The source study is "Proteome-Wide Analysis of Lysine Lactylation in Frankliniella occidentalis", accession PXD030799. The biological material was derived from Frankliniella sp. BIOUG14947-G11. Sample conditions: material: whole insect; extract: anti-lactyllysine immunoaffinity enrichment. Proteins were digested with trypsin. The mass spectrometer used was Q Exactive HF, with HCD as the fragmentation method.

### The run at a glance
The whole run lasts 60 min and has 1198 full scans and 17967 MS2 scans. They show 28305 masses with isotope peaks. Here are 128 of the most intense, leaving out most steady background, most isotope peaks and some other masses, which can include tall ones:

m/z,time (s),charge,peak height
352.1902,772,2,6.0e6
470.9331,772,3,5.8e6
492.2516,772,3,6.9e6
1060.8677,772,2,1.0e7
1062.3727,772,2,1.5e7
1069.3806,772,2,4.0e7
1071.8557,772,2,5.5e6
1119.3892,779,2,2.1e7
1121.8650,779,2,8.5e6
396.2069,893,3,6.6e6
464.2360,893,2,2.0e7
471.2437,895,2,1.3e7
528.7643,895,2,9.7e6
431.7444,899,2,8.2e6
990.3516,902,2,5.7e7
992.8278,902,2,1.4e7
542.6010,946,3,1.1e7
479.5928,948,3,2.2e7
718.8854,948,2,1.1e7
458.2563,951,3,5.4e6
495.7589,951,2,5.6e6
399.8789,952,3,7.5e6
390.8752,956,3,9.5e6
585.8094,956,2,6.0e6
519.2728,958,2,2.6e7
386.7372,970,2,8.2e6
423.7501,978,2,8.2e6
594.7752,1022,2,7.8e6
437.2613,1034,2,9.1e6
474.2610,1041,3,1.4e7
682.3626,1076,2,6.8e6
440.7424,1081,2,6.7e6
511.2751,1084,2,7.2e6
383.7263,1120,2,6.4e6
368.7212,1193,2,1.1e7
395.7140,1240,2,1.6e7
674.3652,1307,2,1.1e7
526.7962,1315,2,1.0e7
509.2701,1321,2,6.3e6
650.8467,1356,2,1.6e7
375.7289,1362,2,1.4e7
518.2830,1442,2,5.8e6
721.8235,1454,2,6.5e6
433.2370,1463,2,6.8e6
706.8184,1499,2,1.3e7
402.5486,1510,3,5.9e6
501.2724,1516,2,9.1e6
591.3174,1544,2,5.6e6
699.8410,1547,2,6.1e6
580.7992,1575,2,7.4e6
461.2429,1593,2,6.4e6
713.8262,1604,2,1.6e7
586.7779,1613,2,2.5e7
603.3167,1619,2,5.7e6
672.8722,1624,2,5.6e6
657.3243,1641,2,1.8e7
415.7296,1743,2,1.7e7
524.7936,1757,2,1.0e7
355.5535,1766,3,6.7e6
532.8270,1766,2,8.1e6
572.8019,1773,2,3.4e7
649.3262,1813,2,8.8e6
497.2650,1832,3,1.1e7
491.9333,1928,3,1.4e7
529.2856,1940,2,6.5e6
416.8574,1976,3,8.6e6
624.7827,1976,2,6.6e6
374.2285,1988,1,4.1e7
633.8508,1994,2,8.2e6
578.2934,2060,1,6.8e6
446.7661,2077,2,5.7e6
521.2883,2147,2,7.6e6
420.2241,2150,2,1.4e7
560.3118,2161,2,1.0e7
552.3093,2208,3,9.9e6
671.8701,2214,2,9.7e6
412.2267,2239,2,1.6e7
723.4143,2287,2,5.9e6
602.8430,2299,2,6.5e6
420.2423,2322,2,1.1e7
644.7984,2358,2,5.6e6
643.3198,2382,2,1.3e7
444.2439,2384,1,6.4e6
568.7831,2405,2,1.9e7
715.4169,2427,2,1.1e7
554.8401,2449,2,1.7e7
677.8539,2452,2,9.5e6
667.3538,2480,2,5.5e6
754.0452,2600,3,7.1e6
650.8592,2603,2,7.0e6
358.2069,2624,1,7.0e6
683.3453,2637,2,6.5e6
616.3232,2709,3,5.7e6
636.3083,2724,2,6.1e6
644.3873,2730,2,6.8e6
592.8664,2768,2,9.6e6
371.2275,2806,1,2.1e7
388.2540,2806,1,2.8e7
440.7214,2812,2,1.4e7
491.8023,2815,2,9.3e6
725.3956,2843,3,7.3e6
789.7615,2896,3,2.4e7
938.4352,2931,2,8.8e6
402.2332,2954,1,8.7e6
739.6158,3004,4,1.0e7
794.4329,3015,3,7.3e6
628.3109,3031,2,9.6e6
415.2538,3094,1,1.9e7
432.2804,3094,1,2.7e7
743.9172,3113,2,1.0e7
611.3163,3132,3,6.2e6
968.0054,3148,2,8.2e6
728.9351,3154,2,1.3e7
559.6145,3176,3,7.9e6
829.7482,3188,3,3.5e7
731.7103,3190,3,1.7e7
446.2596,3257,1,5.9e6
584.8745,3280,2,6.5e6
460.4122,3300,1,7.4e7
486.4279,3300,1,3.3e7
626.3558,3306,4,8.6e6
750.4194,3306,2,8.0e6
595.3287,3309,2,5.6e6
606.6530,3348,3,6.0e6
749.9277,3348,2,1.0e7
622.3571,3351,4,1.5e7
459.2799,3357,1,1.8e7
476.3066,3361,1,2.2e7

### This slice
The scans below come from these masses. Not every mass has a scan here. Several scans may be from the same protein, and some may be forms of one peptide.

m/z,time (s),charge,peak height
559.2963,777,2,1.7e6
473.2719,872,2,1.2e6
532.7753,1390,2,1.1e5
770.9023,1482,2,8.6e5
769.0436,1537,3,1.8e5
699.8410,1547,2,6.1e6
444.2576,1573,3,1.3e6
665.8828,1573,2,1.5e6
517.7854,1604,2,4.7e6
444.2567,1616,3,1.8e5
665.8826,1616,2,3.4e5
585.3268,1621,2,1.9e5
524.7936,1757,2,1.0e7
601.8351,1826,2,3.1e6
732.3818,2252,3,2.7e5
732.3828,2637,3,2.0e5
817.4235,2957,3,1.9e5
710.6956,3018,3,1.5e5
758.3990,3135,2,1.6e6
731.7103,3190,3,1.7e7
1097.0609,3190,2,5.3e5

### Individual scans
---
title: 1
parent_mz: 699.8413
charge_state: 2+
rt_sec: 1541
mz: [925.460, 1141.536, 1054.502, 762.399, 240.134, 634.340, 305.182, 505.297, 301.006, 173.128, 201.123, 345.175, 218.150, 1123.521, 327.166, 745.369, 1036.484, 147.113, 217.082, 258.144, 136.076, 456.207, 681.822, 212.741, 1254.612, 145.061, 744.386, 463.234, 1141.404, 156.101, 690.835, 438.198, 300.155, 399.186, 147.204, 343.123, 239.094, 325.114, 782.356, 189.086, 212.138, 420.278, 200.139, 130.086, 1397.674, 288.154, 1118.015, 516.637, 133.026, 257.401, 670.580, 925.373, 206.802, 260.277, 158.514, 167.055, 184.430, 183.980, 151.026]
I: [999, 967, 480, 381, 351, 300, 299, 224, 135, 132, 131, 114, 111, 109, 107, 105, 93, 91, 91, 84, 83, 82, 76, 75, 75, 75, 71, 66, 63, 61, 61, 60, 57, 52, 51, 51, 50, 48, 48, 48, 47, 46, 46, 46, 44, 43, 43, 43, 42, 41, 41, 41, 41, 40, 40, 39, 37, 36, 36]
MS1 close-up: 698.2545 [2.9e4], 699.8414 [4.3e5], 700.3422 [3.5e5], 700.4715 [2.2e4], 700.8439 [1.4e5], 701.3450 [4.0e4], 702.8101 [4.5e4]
Peak identities:
* 925.460 = y7
* 1141.536 = y9
* 1054.502 = y8
* 762.399 = y6
* 240.134 = b3-H2O
* 634.340 = y5
* 305.182 = y3
* 505.297 = y4
* 201.123 = y2-NH3
* 345.175 = b4
* 218.150 = y2
* 1123.521 = y9-H2O
* 327.166 = b4-H2O
* 745.369 = y6-NH3
* 1036.484 = y8-H2O
* 147.113 = y1
* 217.082 = internal SE
* 258.144 = b3
* 136.076 = immonium Y
* 456.207 = b5-H2O
* 1254.612 = y10
* 145.061 = b2
* 744.386 = y6-H2O
* 463.234 = y7²⁺
* 690.835 = prec-H2O²⁺
* 189.086 = internal SE-CO
* 200.139 = y2-H2O
* 130.086 = y1-NH3
* 288.154 = y3-NH3
Possible sequences:
1. GSLSEYQEK(+72.02)SAK: 0.90
From: Myosin heavy chain, muscle isoform X3 (LOC113201709, A0A9C6X1S5, Frankliniella occidentalis)

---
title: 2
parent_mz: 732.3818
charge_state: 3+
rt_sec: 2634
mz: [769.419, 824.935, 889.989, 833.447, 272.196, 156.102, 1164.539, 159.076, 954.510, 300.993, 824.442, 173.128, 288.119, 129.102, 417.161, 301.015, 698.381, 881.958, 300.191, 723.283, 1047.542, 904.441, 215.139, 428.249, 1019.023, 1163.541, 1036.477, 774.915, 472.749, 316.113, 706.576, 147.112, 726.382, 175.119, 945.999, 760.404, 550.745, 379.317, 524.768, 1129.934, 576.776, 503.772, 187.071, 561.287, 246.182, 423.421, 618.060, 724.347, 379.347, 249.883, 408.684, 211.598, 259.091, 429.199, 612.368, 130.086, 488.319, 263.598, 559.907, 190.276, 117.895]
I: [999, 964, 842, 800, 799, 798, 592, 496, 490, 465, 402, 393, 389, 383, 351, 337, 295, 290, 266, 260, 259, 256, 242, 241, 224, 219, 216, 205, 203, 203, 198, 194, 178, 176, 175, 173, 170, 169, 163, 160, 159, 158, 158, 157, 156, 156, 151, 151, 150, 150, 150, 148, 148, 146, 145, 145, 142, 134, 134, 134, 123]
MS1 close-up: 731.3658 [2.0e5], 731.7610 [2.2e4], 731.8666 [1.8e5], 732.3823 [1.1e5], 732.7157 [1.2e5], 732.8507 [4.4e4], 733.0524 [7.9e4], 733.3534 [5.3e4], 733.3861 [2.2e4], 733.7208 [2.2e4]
Peak identities:
* 769.419 = y13²⁺
* 824.935 = y14-NH3²⁺
* 889.989 = y15²⁺
* 833.447 = y14²⁺
* 272.196 = internal K(+72.02)V-CO
* 159.076 = b2
* 954.510 = y16²⁺
* 824.442 = y14-H2O²⁺
* 288.119 = b3
* 129.102 = y1-H2O
* 417.161 = b4
* 698.381 = y11²⁺
* 300.191 = internal K(+72.02)V
* 1047.542 = y18²⁺
* 1019.023 = y17²⁺
* 316.113 = internal GEE
* 147.112 = y1
* 726.382 = prec-H2O³⁺
* 945.999 = y16-NH3²⁺
* 187.071 = internal GE
* 246.182 = y2
* 259.091 = internal EE
* 429.199 = internal GEEL
* 130.086 = y1-NH3
* 488.319 = y4
Possible sequences:
1. TGEELQAAEDK(+72.02)VNHLNKVK: 0.55
2. TGEELQAAEDKVNHLNK(+72.02)VK: 0.05
3. anything else: 0.40
Positional isomers that this scan does not fully resolve.
From: Myosin heavy chain, muscle isoform X3 (LOC113201709, A0A9C6X1S5, Frankliniella occidentalis), if the peptide is right

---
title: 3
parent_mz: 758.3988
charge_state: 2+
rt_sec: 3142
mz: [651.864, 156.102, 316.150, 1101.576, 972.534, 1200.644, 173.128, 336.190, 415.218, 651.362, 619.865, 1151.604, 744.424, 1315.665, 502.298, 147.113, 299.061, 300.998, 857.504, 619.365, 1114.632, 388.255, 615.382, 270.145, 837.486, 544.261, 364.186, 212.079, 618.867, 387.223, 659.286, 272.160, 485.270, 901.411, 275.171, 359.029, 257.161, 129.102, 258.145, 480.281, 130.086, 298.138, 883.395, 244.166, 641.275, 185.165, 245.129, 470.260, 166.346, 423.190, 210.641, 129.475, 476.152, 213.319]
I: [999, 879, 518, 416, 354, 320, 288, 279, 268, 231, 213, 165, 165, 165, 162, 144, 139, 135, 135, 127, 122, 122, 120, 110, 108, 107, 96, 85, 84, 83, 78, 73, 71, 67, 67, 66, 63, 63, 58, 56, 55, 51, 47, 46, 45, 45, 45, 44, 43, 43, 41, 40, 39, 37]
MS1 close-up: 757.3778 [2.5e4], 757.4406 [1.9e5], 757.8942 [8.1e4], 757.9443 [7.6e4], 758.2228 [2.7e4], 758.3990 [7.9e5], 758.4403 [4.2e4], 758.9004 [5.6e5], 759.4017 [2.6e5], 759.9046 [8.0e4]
Peak identities:
* 316.150 = b2
* 1101.576 = y9
* 972.534 = y8
* 1200.644 = y10
* 173.128 = a1
* 415.218 = b3
* 744.424 = y6
* 1315.665 = y11
* 502.298 = y4
* 147.113 = y1
* 857.504 = y7
* 388.255 = y3
* 615.382 = y5
* 544.261 = b4
* 387.223 = a3
* 659.286 = b5
* 485.270 = y4-NH3
* 901.411 = b7
* 275.171 = y2
* 257.161 = y2-H2O
* 129.102 = y1-H2O
* 258.145 = y2-NH3
* 130.086 = y1-NH3
* 298.138 = b2-H2O
* 883.395 = b7-H2O
* 641.275 = b5-H2O
* 470.260 = internal LELN
Possible sequences:
1. K(+72.02)DVEDLELNLQK: 0.90
From: Myosin heavy chain, muscle isoform X3 (LOC113201709, A0A9C6X1S5, Frankliniella occidentalis)

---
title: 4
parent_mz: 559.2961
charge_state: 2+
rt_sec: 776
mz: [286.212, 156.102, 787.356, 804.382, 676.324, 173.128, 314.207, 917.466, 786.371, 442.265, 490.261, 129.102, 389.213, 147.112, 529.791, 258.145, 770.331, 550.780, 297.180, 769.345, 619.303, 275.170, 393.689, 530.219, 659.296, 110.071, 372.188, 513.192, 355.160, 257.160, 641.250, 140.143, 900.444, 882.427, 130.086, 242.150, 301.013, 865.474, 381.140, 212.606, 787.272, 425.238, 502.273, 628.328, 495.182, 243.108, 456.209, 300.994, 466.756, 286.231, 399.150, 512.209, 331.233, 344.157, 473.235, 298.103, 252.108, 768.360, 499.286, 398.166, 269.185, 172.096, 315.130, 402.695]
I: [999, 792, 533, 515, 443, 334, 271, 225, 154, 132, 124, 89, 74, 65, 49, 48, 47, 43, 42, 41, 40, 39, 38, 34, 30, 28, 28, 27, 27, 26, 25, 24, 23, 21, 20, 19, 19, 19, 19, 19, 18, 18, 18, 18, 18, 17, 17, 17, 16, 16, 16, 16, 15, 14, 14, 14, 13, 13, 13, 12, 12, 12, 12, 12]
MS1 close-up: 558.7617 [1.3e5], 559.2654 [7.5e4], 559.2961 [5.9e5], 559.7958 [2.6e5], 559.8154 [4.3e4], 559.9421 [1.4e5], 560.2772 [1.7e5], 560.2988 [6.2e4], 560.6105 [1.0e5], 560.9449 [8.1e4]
Peak identities:
* 286.212 = a2
* 787.356 = y7-NH3
* 804.382 = y7
* 676.324 = y6
* 173.128 = a1
* 314.207 = b2
* 917.466 = y8
* 786.371 = y7-H2O
* 442.265 = b3
* 490.261 = y4
* 129.102 = y1-H2O
* 389.213 = y3
* 147.112 = y1
* 258.145 = y2-NH3
* 550.780 = prec-NH3²⁺
* 297.180 = b2-NH3
* 619.303 = y5
* 275.170 = y2
* 393.689 = y7-H2O²⁺
* 659.296 = y6-NH3
* 372.188 = y3-NH3
* 257.160 = y2-H2O
* 900.444 = y8-NH3
* 130.086 = y1-NH3
* 242.150 = internal LQ
* 425.238 = b3-NH3
* 628.328 = b5
* 243.108 = internal NQ
* 344.157 = internal TNQ
* 473.235 = y4-NH3
* 499.286 = b4
* 315.130 = internal QGE
* 402.695 = y7²⁺
Possible sequences:
1. K(+72.02)LQGETNQK: 0.90
From: Myosin heavy chain, muscle isoform X3 (LOC113201709, A0A9C6X1S5, Frankliniella occidentalis)

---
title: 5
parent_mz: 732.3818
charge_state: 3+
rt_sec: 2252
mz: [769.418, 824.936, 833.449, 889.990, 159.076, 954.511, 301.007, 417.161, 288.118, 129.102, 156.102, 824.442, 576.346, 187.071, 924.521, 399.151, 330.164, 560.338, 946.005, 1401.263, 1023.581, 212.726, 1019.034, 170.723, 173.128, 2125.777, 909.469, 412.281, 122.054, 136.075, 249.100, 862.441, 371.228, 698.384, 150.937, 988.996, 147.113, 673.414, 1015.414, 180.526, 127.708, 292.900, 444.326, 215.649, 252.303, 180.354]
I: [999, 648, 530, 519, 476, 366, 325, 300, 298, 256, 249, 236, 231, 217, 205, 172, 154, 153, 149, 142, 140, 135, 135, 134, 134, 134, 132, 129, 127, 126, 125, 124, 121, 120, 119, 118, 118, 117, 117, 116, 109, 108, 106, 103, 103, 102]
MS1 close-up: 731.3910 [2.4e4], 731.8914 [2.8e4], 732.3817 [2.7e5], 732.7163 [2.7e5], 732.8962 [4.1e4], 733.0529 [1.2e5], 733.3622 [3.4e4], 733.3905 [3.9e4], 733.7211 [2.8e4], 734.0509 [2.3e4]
Peak identities:
* 769.418 = y13²⁺
* 824.936 = y14-NH3²⁺
* 833.449 = y14²⁺
* 889.990 = y15²⁺
* 159.076 = b2
* 954.511 = y16²⁺
* 417.161 = b4
* 288.118 = b3
* 129.102 = y1-H2O
* 824.442 = y14-H2O²⁺
* 576.346 = y9²⁺
* 187.071 = internal GE
* 924.521 = y7
* 399.151 = b4-H2O
* 560.338 = y4
* 946.005 = y16-NH3²⁺
* 1023.581 = y8
* 1019.034 = y17²⁺
* 698.384 = y11²⁺
* 147.113 = y1
* 673.414 = y5
Possible sequences:
1. TGEELQAAEDKVNHLNK(+72.02)VK: 0.85
2. anything else: 0.15
From: Myosin heavy chain, muscle isoform X3 (LOC113201709, A0A9C6X1S5, Frankliniella occidentalis)

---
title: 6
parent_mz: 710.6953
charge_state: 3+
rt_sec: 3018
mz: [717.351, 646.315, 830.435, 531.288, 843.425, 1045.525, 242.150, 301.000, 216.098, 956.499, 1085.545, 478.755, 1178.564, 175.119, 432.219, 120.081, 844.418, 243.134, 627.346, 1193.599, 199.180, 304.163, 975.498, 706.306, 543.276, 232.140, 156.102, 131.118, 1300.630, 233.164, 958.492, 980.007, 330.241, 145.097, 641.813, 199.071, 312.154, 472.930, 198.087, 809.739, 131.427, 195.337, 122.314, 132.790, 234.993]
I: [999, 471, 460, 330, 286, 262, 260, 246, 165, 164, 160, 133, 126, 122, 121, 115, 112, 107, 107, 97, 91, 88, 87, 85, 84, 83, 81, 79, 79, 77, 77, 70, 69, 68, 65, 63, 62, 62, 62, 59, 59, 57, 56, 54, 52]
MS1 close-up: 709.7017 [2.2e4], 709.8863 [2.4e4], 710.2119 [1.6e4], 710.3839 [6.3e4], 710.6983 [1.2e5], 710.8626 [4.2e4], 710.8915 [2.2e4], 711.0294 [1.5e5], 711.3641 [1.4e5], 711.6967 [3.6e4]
Peak identities:
* 717.351 = y6
* 646.315 = y5
* 830.435 = y7
* 531.288 = y4
* 843.425 = b7
* 1045.525 = y9
* 242.150 = b2
* 216.098 = internal SQ
* 956.499 = b8
* 1085.545 = b9
* 478.755 = b8²⁺
* 175.119 = y1
* 432.219 = y3
* 243.134 = internal LE
* 627.346 = b5
* 304.163 = y2
* 543.276 = b9²⁺
* 1300.630 = b11
* 958.492 = y8
* 641.813 = b11-H2O²⁺
* 198.087 = internal SQ-H2O
Possible sequences:
1. LQAQK(+58.01)TDLESQLADVQER: 0.70
2. anything else: 0.30
From: Myosin heavy chain, muscle isoform X3 (LOC113201709, A0A9C6X1S5, Frankliniella occidentalis), if the peptide is right

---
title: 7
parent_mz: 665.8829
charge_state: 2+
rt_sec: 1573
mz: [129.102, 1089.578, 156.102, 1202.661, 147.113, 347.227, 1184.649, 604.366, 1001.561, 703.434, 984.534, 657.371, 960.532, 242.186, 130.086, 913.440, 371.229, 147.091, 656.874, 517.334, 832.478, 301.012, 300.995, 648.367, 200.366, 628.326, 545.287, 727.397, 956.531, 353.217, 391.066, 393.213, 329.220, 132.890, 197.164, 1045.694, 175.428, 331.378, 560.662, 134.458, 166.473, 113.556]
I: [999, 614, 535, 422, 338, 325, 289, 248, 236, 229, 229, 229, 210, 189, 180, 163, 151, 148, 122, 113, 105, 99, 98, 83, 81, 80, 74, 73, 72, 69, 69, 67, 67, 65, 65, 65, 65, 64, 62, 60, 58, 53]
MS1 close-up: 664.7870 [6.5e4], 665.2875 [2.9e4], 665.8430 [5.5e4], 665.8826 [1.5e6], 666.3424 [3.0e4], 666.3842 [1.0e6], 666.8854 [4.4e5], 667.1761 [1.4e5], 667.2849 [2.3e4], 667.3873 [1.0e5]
Peak identities:
* 129.102 = y1-H2O
* 1089.578 = y9
* 1202.661 = y10
* 147.113 = y1
* 347.227 = y2
* 1184.649 = b10
* 604.366 = y5
* 703.434 = y6
* 984.534 = b9
* 657.371 = prec-NH3²⁺
* 960.532 = y8
* 242.186 = b2
* 130.086 = y1-NH3
* 371.229 = b3
* 656.874 = prec-H2O²⁺
* 517.334 = y4
* 832.478 = y7
* 628.326 = b5
* 545.287 = y9²⁺
* 727.397 = b6
* 353.217 = b3-H2O
* 329.220 = y2-H2O
Possible sequences:
1. KLEQEVSGLK(+72.02)K: 0.90
From: Myosin heavy chain, muscle isoform X3 (LOC113201709, A0A9C6X1S5, Frankliniella occidentalis)

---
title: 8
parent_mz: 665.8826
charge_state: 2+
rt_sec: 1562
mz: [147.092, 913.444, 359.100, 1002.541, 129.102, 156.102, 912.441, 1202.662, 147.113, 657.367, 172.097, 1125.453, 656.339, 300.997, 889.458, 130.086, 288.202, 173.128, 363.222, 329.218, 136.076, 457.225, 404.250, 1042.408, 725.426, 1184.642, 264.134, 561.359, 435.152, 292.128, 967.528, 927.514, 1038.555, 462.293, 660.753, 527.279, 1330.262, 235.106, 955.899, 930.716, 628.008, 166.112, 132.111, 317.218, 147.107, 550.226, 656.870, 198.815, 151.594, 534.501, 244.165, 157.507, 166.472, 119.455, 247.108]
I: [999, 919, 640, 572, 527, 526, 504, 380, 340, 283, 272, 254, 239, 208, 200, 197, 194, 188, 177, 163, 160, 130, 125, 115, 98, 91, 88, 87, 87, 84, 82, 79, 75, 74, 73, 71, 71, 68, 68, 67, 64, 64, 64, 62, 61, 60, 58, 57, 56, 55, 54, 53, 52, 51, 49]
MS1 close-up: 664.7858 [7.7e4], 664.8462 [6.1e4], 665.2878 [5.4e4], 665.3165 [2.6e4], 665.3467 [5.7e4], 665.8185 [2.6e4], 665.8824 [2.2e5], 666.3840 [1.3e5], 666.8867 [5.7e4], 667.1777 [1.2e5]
Peak identities:
* 1002.541 = y9
* 129.102 = y1-H2O
* 1202.662 = y10
* 147.113 = y1
* 657.367 = prec-NH3²⁺
* 889.458 = y8
* 130.086 = y1-NH3
* 329.218 = b2
* 404.250 = y4
* 1184.642 = b10
* 927.514 = b7
* 527.279 = b9-H2O²⁺
* 317.218 = y3
* 656.870 = prec-H2O²⁺
Possible sequences:
1. KK(+72.02)LEQEVSGLK: 0.75
2. K(+72.02)KLEQEVSGLK: 0.15
Positional isomers that this scan does not fully resolve.
From: Myosin heavy chain, muscle isoform X3 (LOC113201709, A0A9C6X1S5, Frankliniella occidentalis)

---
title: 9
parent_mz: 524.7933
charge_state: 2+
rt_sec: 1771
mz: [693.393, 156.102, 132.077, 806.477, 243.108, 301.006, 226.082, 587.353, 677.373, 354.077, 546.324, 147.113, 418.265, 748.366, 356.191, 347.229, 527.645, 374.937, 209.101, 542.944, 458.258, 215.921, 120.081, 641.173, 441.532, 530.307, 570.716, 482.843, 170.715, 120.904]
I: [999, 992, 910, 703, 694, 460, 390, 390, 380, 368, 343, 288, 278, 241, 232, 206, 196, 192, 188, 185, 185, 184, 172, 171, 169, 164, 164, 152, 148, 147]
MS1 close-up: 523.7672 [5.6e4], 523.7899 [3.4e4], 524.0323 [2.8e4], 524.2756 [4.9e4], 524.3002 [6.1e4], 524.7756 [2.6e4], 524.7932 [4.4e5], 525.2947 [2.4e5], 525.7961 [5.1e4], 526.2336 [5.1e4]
Peak identities:
* 693.393 = y5
* 806.477 = y6
* 243.108 = b2
* 226.082 = b2-NH3
* 546.324 = y4
* 147.113 = y1
* 418.265 = y3
* 356.191 = b3
* 347.229 = y2
* 120.081 = immonium F
Possible sequences:
1. NQLFQAK(+72.02)K: 0.90
From: Myosin heavy chain, muscle isoform X3 (LOC113201709, A0A9C6X1S5, Frankliniella occidentalis)

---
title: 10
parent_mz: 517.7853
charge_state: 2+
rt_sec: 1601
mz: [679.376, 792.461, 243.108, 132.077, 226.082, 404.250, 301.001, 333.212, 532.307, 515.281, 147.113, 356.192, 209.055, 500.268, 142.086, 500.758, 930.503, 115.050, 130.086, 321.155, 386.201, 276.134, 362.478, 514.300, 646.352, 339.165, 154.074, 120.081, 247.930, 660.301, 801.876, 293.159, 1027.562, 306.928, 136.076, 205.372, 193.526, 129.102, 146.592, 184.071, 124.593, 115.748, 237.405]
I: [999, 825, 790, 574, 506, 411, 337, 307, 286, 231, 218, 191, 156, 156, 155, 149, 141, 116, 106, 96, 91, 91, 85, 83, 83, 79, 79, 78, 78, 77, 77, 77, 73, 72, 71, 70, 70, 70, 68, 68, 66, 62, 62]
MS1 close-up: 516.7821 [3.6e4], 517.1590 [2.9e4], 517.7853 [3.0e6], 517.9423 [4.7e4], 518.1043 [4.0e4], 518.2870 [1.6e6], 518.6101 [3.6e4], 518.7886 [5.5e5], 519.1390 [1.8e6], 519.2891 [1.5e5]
Compared with scan 9, the neutral mass is about 14.02 Da lighter. Recurring here: that scan's b2, b3 and y1. Moved by the same mass: that scan's y2 to 333.212, y3 to 404.250, y4 to 532.307, y5 to 679.376, y6 to 792.461.
Peak identities:
* 679.376 = y5
* 792.461 = y6
* 243.108 = b2
* 226.082 = b2-NH3
* 404.250 = y3
* 333.212 = y2
* 532.307 = y4
* 515.281 = y4-NH3
* 147.113 = y1
* 356.192 = b3
* 130.086 = y1-NH3
* 386.201 = internal QAK(+58.01)
* 276.134 = internal FQ
* 514.300 = y4-H2O
* 339.165 = b3-NH3
* 120.081 = immonium F
* 129.102 = y1-H2O
Possible sequences:
1. NQLFQAK(+58.01)K: 0.75
2. anything else: 0.25
From: Myosin heavy chain, muscle isoform X3 (LOC113201709, A0A9C6X1S5, Frankliniella occidentalis), if the peptide is right

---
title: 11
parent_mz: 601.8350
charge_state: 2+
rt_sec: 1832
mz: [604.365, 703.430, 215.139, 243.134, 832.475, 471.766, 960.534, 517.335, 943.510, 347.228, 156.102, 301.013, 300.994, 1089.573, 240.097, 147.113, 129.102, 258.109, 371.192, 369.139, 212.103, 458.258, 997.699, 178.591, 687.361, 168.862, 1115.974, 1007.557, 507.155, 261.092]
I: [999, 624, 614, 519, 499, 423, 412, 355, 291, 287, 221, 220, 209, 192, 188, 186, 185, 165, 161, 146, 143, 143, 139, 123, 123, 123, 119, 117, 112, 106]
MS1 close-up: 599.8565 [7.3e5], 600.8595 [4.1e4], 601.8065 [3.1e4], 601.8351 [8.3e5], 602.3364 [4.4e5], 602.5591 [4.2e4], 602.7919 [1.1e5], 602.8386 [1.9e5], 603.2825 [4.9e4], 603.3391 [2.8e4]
Against scan 7, this peptide measures about 128.10 Da lighter. Recurring here: that scan's y1, y2, y4, y5, y6, y7, y8 and y9. Moved by the same mass: that scan's b3 to 243.134 (b2 here).
Peak identities:
* 604.365 = y5
* 703.430 = y6
* 215.139 = a2
* 243.134 = b2
* 832.475 = y7
* 471.766 = y8-H2O²⁺
* 960.534 = y8
* 517.335 = y4
* 943.510 = y8-NH3
* 347.228 = y2
* 1089.573 = y9
* 240.097 = internal EQ-H2O
* 147.113 = y1
* 129.102 = y1-H2O
* 258.109 = internal EQ
* 371.192 = b3
* 458.258 = internal SGLK(+72.02)
Possible sequences:
1. LEQEVSGLK(+72.02)K: 0.75
2. anything else: 0.25
From: Myosin heavy chain, muscle isoform X3 (LOC113201709, A0A9C6X1S5, Frankliniella occidentalis), if the peptide is right

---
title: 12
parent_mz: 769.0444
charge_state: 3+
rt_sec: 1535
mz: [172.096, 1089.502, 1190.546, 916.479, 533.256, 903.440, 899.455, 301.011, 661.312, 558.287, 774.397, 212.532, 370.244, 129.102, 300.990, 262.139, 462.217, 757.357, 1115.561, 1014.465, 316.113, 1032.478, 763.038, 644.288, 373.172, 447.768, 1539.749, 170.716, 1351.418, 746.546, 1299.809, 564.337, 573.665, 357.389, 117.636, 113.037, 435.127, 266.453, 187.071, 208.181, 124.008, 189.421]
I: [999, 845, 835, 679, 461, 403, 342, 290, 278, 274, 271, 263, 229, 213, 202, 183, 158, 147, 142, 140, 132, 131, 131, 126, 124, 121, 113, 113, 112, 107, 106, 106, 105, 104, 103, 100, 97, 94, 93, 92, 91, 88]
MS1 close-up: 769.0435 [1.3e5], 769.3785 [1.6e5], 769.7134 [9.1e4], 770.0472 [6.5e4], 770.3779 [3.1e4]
Peak identities:
* 1089.502 = y10
* 1190.546 = y11
* 533.256 = y5
* 903.440 = y8
* 661.312 = y6
* 774.397 = y7
* 370.244 = b3
* 129.102 = y1-H2O
* 262.139 = y2
* 462.217 = y4
* 757.357 = b13-NH3²⁺
* 1014.465 = y9-H2O
* 316.113 = internal GEE
* 1032.478 = y9
* 763.038 = prec-NH3³⁺
* 644.288 = y6-NH3
* 373.172 = y3-H2O
* 187.071 = internal GE
Possible sequences:
1. KLQGETN(+0.98)QK(+86.04)TGEELQAAEDK selected as M+1: 0.50
2. KLQGETNQK(+86.04)TGEELQAAEDK selected as M+2: 0.25
3. KLQGETNQ(+0.98)K(+86.04)TGEELQAAEDK selected as M+1: 0.10
A deamidated peptide is hard to tell from a heavier isotope of the unmodified one.
From: Myosin heavy chain, muscle isoform X3 (LOC113201709, A0A9C6X1S5, Frankliniella occidentalis)

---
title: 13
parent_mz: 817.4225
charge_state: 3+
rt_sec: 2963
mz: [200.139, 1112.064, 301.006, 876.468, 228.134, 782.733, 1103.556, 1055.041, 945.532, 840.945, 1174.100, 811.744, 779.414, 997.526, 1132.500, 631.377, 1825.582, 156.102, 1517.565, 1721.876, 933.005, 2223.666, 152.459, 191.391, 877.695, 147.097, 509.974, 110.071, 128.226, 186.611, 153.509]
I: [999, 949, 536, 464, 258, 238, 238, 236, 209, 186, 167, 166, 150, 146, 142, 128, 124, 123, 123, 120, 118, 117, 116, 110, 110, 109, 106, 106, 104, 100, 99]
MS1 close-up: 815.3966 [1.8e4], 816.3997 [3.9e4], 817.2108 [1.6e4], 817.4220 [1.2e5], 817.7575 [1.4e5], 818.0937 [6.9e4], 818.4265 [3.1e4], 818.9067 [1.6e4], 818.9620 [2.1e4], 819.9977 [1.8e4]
Peak identities:
* 200.139 = a2
* 1112.064 = y18²⁺
* 876.468 = y14²⁺
* 228.134 = b2
* 1103.556 = y18-NH3²⁺
* 1055.041 = y17²⁺
* 945.532 = y7
* 840.945 = y13²⁺
* 811.744 = prec-NH3³⁺
* 997.526 = y16²⁺
* 1132.500 = b10-H2O
* 631.377 = y5
* 933.005 = y15²⁺
* 110.071 = immonium H
Possible sequences:
1. NLNDEIAHQDELINK(+72.02)LNKEK: 0.35
2. anything else: 0.65
From: Myosin heavy chain, muscle isoform X3 (LOC113201709, A0A9C6X1S5, Frankliniella occidentalis), if the peptide is right

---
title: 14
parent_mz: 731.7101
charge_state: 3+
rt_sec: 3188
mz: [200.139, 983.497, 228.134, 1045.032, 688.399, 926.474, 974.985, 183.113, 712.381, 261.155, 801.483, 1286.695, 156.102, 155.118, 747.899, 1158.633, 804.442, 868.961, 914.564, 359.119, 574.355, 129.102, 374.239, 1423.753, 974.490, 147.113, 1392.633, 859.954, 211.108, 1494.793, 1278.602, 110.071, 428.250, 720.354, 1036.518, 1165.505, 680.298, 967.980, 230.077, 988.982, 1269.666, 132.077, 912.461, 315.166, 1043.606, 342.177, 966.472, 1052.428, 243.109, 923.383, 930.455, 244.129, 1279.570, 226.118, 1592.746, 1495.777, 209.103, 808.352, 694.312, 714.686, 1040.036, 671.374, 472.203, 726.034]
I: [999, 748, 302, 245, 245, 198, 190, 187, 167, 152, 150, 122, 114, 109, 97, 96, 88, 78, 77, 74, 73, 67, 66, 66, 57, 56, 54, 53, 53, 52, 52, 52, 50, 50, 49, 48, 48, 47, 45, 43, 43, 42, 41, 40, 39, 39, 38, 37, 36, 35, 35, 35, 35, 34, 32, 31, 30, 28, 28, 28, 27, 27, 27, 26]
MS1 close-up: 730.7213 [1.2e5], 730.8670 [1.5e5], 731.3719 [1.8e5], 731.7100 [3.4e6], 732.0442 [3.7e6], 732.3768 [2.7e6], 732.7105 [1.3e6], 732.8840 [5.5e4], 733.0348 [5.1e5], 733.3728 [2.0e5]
Peak identities:
* 200.139 = a2
* 983.497 = y16²⁺
* 228.134 = b2
* 688.399 = y5
* 926.474 = y15²⁺
* 974.985 = y16-NH3²⁺
* 712.381 = y11²⁺
* 261.155 = y2
* 801.483 = y6
* 1286.695 = y10
* 747.899 = y12²⁺
* 1158.633 = y9
* 804.442 = y13²⁺
* 868.961 = y14²⁺
* 914.564 = y7
* 359.119 = internal NDE
* 574.355 = y4
* 129.102 = y1-H2O
* 374.239 = y3
* 1423.753 = y11
* 974.490 = y16-H2O²⁺
* 147.113 = y1
* 1392.633 = b12
* 859.954 = y14-H2O²⁺
* 211.108 = b2-NH3
* 1494.793 = y12
* 110.071 = immonium H
* 428.250 = internal INK(+72.02)
* 230.077 = internal ND
* 1269.666 = y10-NH3
* 315.166 = internal NK(+72.02)
* 1043.606 = y8
* 342.177 = b3
* 244.129 = y2-NH3
* 209.103 = internal AH
* 1040.036 = y17²⁺
* 671.374 = y5-NH3
* 472.203 = internal LNDE
* 726.034 = prec-NH3³⁺
Possible sequences:
1. NLNDEIAHQDELINK(+72.02)LNK: 0.90
From: Myosin heavy chain, muscle isoform X3 (LOC113201709, A0A9C6X1S5, Frankliniella occidentalis)

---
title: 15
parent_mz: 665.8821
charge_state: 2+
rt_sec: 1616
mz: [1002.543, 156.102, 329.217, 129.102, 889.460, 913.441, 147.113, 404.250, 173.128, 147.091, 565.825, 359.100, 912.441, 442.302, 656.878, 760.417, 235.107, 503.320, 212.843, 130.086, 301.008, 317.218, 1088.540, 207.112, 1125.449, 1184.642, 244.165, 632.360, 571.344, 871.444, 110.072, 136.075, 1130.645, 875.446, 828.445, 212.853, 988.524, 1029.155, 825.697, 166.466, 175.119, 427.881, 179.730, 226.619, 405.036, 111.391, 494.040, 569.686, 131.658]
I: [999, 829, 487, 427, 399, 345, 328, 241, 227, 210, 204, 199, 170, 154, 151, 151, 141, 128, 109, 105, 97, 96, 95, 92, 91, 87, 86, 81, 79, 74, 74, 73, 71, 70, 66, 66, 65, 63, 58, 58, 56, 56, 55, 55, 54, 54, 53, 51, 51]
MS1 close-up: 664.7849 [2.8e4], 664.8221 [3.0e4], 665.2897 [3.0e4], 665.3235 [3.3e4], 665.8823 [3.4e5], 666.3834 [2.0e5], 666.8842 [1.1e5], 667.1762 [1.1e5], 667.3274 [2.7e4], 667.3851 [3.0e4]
Peak identities:
* 1002.543 = y9
* 329.217 = b2
* 129.102 = y1-H2O
* 889.460 = y8
* 147.113 = y1
* 404.250 = y4
* 173.128 = a1
* 565.825 = y10²⁺
* 442.302 = b3
* 656.878 = prec-H2O²⁺
* 760.417 = y7
* 503.320 = y5
* 130.086 = y1-NH3
* 317.218 = y3
* 1184.642 = b10
* 632.360 = y6
* 571.344 = b4
* 871.444 = y8-H2O
* 1130.645 = y10
* 828.445 = b6
Possible sequences:
1. K(+72.02)KLEQEVSGLK: 0.90
From: Myosin heavy chain, muscle isoform X3 (LOC113201709, A0A9C6X1S5, Frankliniella occidentalis)

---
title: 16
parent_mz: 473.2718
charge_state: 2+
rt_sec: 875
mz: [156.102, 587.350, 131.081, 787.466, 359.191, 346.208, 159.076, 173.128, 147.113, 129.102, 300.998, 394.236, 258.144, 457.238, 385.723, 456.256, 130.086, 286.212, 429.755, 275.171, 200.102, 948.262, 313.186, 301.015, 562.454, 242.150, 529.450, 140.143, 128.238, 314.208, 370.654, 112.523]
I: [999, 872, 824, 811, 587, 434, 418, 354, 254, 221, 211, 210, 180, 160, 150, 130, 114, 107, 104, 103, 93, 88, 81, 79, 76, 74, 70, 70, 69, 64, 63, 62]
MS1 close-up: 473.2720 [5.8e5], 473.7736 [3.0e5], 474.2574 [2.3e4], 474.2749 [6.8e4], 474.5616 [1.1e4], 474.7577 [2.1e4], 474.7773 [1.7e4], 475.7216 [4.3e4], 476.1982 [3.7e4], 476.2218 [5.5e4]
Peak identities:
* 587.350 = y5
* 131.081 = a2
* 787.466 = y6
* 359.191 = b3
* 346.208 = y3
* 159.076 = b2
* 147.113 = y1
* 129.102 = y1-H2O
* 394.236 = y6²⁺
* 258.144 = y2-NH3
* 457.238 = y4-NH3
* 385.723 = y6-NH3²⁺
* 456.256 = y4-H2O
* 130.086 = y1-NH3
* 286.212 = internal K(+72.02)L-CO
* 429.755 = y7²⁺
* 275.171 = y2
* 200.102 = internal QA
* 313.186 = internal LQA
* 242.150 = internal LQ
* 314.208 = internal K(+72.02)L
Possible sequences:
1. SAK(+72.02)LQAQK: 0.75
2. anything else: 0.25
From: Myosin heavy chain, muscle isoform X3 (LOC113201709, A0A9C6X1S5, Frankliniella occidentalis), if the peptide is right

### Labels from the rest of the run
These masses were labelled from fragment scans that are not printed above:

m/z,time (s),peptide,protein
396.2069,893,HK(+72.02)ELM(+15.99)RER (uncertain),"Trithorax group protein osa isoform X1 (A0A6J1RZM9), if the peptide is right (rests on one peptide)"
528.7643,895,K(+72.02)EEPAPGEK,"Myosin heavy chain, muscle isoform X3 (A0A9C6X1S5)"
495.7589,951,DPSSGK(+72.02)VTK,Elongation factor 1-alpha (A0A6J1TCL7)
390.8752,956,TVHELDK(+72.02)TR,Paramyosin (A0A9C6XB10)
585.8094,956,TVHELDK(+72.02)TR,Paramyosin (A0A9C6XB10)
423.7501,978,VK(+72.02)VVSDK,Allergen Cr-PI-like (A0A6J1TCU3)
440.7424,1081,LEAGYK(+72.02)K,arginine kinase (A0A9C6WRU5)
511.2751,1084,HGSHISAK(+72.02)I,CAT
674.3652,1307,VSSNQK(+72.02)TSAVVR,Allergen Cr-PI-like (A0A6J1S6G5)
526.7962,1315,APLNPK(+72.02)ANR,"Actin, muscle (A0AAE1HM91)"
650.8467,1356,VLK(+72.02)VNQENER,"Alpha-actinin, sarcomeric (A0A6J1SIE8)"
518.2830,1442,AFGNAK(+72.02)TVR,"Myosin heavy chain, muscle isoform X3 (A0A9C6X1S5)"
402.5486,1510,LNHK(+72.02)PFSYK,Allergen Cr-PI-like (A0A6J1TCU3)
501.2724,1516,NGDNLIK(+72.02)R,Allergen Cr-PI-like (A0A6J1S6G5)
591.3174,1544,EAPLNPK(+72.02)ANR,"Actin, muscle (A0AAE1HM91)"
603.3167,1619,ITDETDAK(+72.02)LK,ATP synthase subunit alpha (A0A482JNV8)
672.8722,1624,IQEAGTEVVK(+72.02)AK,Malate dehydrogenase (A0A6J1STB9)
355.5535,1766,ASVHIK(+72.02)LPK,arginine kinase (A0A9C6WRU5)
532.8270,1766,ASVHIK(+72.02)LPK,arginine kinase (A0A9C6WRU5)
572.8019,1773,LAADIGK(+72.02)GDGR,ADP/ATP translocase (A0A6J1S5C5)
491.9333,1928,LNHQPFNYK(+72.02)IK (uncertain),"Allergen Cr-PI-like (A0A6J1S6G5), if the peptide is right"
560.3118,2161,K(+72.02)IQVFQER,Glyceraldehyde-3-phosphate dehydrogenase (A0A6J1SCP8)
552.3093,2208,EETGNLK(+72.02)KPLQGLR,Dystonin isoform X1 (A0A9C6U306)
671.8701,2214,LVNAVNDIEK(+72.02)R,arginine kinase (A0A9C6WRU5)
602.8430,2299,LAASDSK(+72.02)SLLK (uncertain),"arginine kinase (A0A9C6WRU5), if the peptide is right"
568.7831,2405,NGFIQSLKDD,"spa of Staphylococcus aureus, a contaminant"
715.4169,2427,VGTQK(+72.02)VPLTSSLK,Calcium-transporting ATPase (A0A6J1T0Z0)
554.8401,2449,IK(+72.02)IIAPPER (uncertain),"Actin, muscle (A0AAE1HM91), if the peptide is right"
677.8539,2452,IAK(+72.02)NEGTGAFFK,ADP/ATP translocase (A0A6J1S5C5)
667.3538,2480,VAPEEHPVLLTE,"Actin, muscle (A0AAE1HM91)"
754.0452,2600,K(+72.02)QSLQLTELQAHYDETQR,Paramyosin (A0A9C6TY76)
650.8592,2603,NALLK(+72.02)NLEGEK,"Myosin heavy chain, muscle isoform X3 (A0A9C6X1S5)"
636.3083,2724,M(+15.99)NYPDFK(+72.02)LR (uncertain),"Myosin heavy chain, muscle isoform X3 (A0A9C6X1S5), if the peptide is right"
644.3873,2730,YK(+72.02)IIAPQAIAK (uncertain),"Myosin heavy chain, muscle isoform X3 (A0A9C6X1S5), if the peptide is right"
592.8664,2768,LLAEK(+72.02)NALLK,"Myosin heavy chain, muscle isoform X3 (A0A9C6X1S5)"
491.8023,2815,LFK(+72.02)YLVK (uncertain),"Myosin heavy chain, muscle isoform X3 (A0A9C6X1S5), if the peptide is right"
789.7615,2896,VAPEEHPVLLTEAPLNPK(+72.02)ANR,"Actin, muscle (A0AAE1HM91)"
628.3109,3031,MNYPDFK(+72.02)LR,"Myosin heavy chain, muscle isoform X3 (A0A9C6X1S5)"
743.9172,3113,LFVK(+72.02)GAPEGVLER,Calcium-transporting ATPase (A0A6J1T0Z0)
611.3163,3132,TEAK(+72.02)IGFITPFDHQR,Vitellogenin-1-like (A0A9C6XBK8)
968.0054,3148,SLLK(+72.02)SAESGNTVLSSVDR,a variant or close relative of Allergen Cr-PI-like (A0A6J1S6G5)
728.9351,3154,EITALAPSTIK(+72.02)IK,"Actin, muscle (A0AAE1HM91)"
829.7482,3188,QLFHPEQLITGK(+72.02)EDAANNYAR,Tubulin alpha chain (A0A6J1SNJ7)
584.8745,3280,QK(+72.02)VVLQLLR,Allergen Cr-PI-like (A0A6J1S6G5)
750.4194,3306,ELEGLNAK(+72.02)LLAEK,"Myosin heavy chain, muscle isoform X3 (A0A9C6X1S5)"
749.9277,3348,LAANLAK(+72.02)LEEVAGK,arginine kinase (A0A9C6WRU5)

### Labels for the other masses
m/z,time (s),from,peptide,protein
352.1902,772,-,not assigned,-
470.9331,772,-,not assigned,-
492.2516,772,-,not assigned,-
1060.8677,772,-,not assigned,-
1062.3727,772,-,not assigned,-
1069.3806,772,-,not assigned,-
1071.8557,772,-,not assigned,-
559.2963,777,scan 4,K(+72.02)LQGETNQK,"Myosin heavy chain, muscle isoform X3 (A0A9C6X1S5)"
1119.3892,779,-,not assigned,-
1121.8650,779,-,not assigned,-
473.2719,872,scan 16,SAK(+72.02)LQAQK (uncertain),"Myosin heavy chain, muscle isoform X3 (A0A9C6X1S5), if the peptide is right"
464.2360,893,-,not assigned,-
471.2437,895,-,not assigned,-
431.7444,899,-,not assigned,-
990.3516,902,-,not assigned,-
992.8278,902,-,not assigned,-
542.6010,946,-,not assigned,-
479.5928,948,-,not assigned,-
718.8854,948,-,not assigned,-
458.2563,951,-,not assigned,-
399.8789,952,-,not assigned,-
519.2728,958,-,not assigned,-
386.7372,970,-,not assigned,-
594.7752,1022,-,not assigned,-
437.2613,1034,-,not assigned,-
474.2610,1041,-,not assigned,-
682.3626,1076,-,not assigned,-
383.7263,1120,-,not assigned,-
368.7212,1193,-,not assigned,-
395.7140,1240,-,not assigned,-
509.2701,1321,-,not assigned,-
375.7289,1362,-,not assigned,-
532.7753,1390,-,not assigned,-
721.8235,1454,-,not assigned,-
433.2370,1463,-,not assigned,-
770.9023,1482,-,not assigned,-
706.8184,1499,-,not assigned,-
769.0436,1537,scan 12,KLQGETN(+0.98)QK(+86.04)TGEELQAAEDK selected as M+1 (uncertain),"Myosin heavy chain, muscle isoform X3 (A0A9C6X1S5)"
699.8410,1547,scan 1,GSLSEYQEK(+72.02)SAK,"Myosin heavy chain, muscle isoform X3 (A0A9C6X1S5)"
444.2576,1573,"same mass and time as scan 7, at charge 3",KLEQEVSGLK(+72.02)K,"Myosin heavy chain, muscle isoform X3 (A0A9C6X1S5)"
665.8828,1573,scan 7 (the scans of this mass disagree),KLEQEVSGLK(+72.02)K,"Myosin heavy chain, muscle isoform X3 (A0A9C6X1S5)"
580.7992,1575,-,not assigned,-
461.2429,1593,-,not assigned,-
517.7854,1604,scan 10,NQLFQAK(+58.01)K (uncertain),"Myosin heavy chain, muscle isoform X3 (A0A9C6X1S5), if the peptide is right"
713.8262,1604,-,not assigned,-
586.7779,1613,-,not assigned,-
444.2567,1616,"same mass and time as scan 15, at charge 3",K(+72.02)KLEQEVSGLK,"Myosin heavy chain, muscle isoform X3 (A0A9C6X1S5)"
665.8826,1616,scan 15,K(+72.02)KLEQEVSGLK,"Myosin heavy chain, muscle isoform X3 (A0A9C6X1S5)"
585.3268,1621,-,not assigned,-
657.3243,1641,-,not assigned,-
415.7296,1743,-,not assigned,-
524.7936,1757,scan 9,NQLFQAK(+72.02)K,"Myosin heavy chain, muscle isoform X3 (A0A9C6X1S5)"
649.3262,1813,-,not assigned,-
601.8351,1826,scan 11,LEQEVSGLK(+72.02)K (uncertain),"Myosin heavy chain, muscle isoform X3 (A0A9C6X1S5), if the peptide is right"
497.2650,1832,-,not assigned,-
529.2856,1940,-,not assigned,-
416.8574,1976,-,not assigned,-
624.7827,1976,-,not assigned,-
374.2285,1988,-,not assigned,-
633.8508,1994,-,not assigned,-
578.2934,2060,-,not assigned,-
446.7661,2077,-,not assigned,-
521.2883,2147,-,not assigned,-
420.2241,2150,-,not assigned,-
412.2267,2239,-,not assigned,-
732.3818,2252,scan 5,TGEELQAAEDKVNHLNK(+72.02)VK,"Myosin heavy chain, muscle isoform X3 (A0A9C6X1S5)"
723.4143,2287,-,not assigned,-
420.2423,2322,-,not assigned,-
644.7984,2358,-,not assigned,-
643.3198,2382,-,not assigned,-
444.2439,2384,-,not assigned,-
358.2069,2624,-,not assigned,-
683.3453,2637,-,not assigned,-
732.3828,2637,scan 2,TGEELQAAEDK(+72.02)VNHLNKVK (uncertain),"Myosin heavy chain, muscle isoform X3 (A0A9C6X1S5), if the peptide is right"
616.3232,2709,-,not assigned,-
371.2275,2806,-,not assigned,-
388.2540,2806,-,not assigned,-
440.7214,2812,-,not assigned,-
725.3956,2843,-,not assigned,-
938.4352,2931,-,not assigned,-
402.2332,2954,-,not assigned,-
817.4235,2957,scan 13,NLNDEIAHQDELINK(+72.02)LNKEK (only a guess),"Myosin heavy chain, muscle isoform X3 (A0A9C6X1S5), if the peptide is right"
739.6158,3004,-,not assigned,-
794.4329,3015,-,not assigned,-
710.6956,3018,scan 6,LQAQK(+58.01)TDLESQLADVQER (uncertain),"Myosin heavy chain, muscle isoform X3 (A0A9C6X1S5), if the peptide is right"
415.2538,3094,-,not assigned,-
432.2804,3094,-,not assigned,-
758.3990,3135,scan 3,K(+72.02)DVEDLELNLQK,"Myosin heavy chain, muscle isoform X3 (A0A9C6X1S5)"
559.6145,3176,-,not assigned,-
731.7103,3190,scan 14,NLNDEIAHQDELINK(+72.02)LNK,"Myosin heavy chain, muscle isoform X3 (A0A9C6X1S5)"
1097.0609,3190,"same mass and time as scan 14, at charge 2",NLNDEIAHQDELINK(+72.02)LNK,"Myosin heavy chain, muscle isoform X3 (A0A9C6X1S5)"
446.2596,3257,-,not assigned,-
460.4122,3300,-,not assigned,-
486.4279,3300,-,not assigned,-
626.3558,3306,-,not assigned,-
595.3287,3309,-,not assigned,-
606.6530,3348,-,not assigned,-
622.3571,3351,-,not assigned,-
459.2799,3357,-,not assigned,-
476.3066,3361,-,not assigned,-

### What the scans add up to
- Scans 1, 3, 4, 5, 7, 8, 9, 12, 14 and 15: 9 peptides of Myosin heavy chain, muscle isoform X3 (LOC113201709, A0A9C6X1S5, Frankliniella occidentalis). These scans cover residues 902-913, 940-969, 983-1000 and 1003-1030 of its 1968 residues. Scans 2, 6, 10, 11, 13 and 16 may belong here too.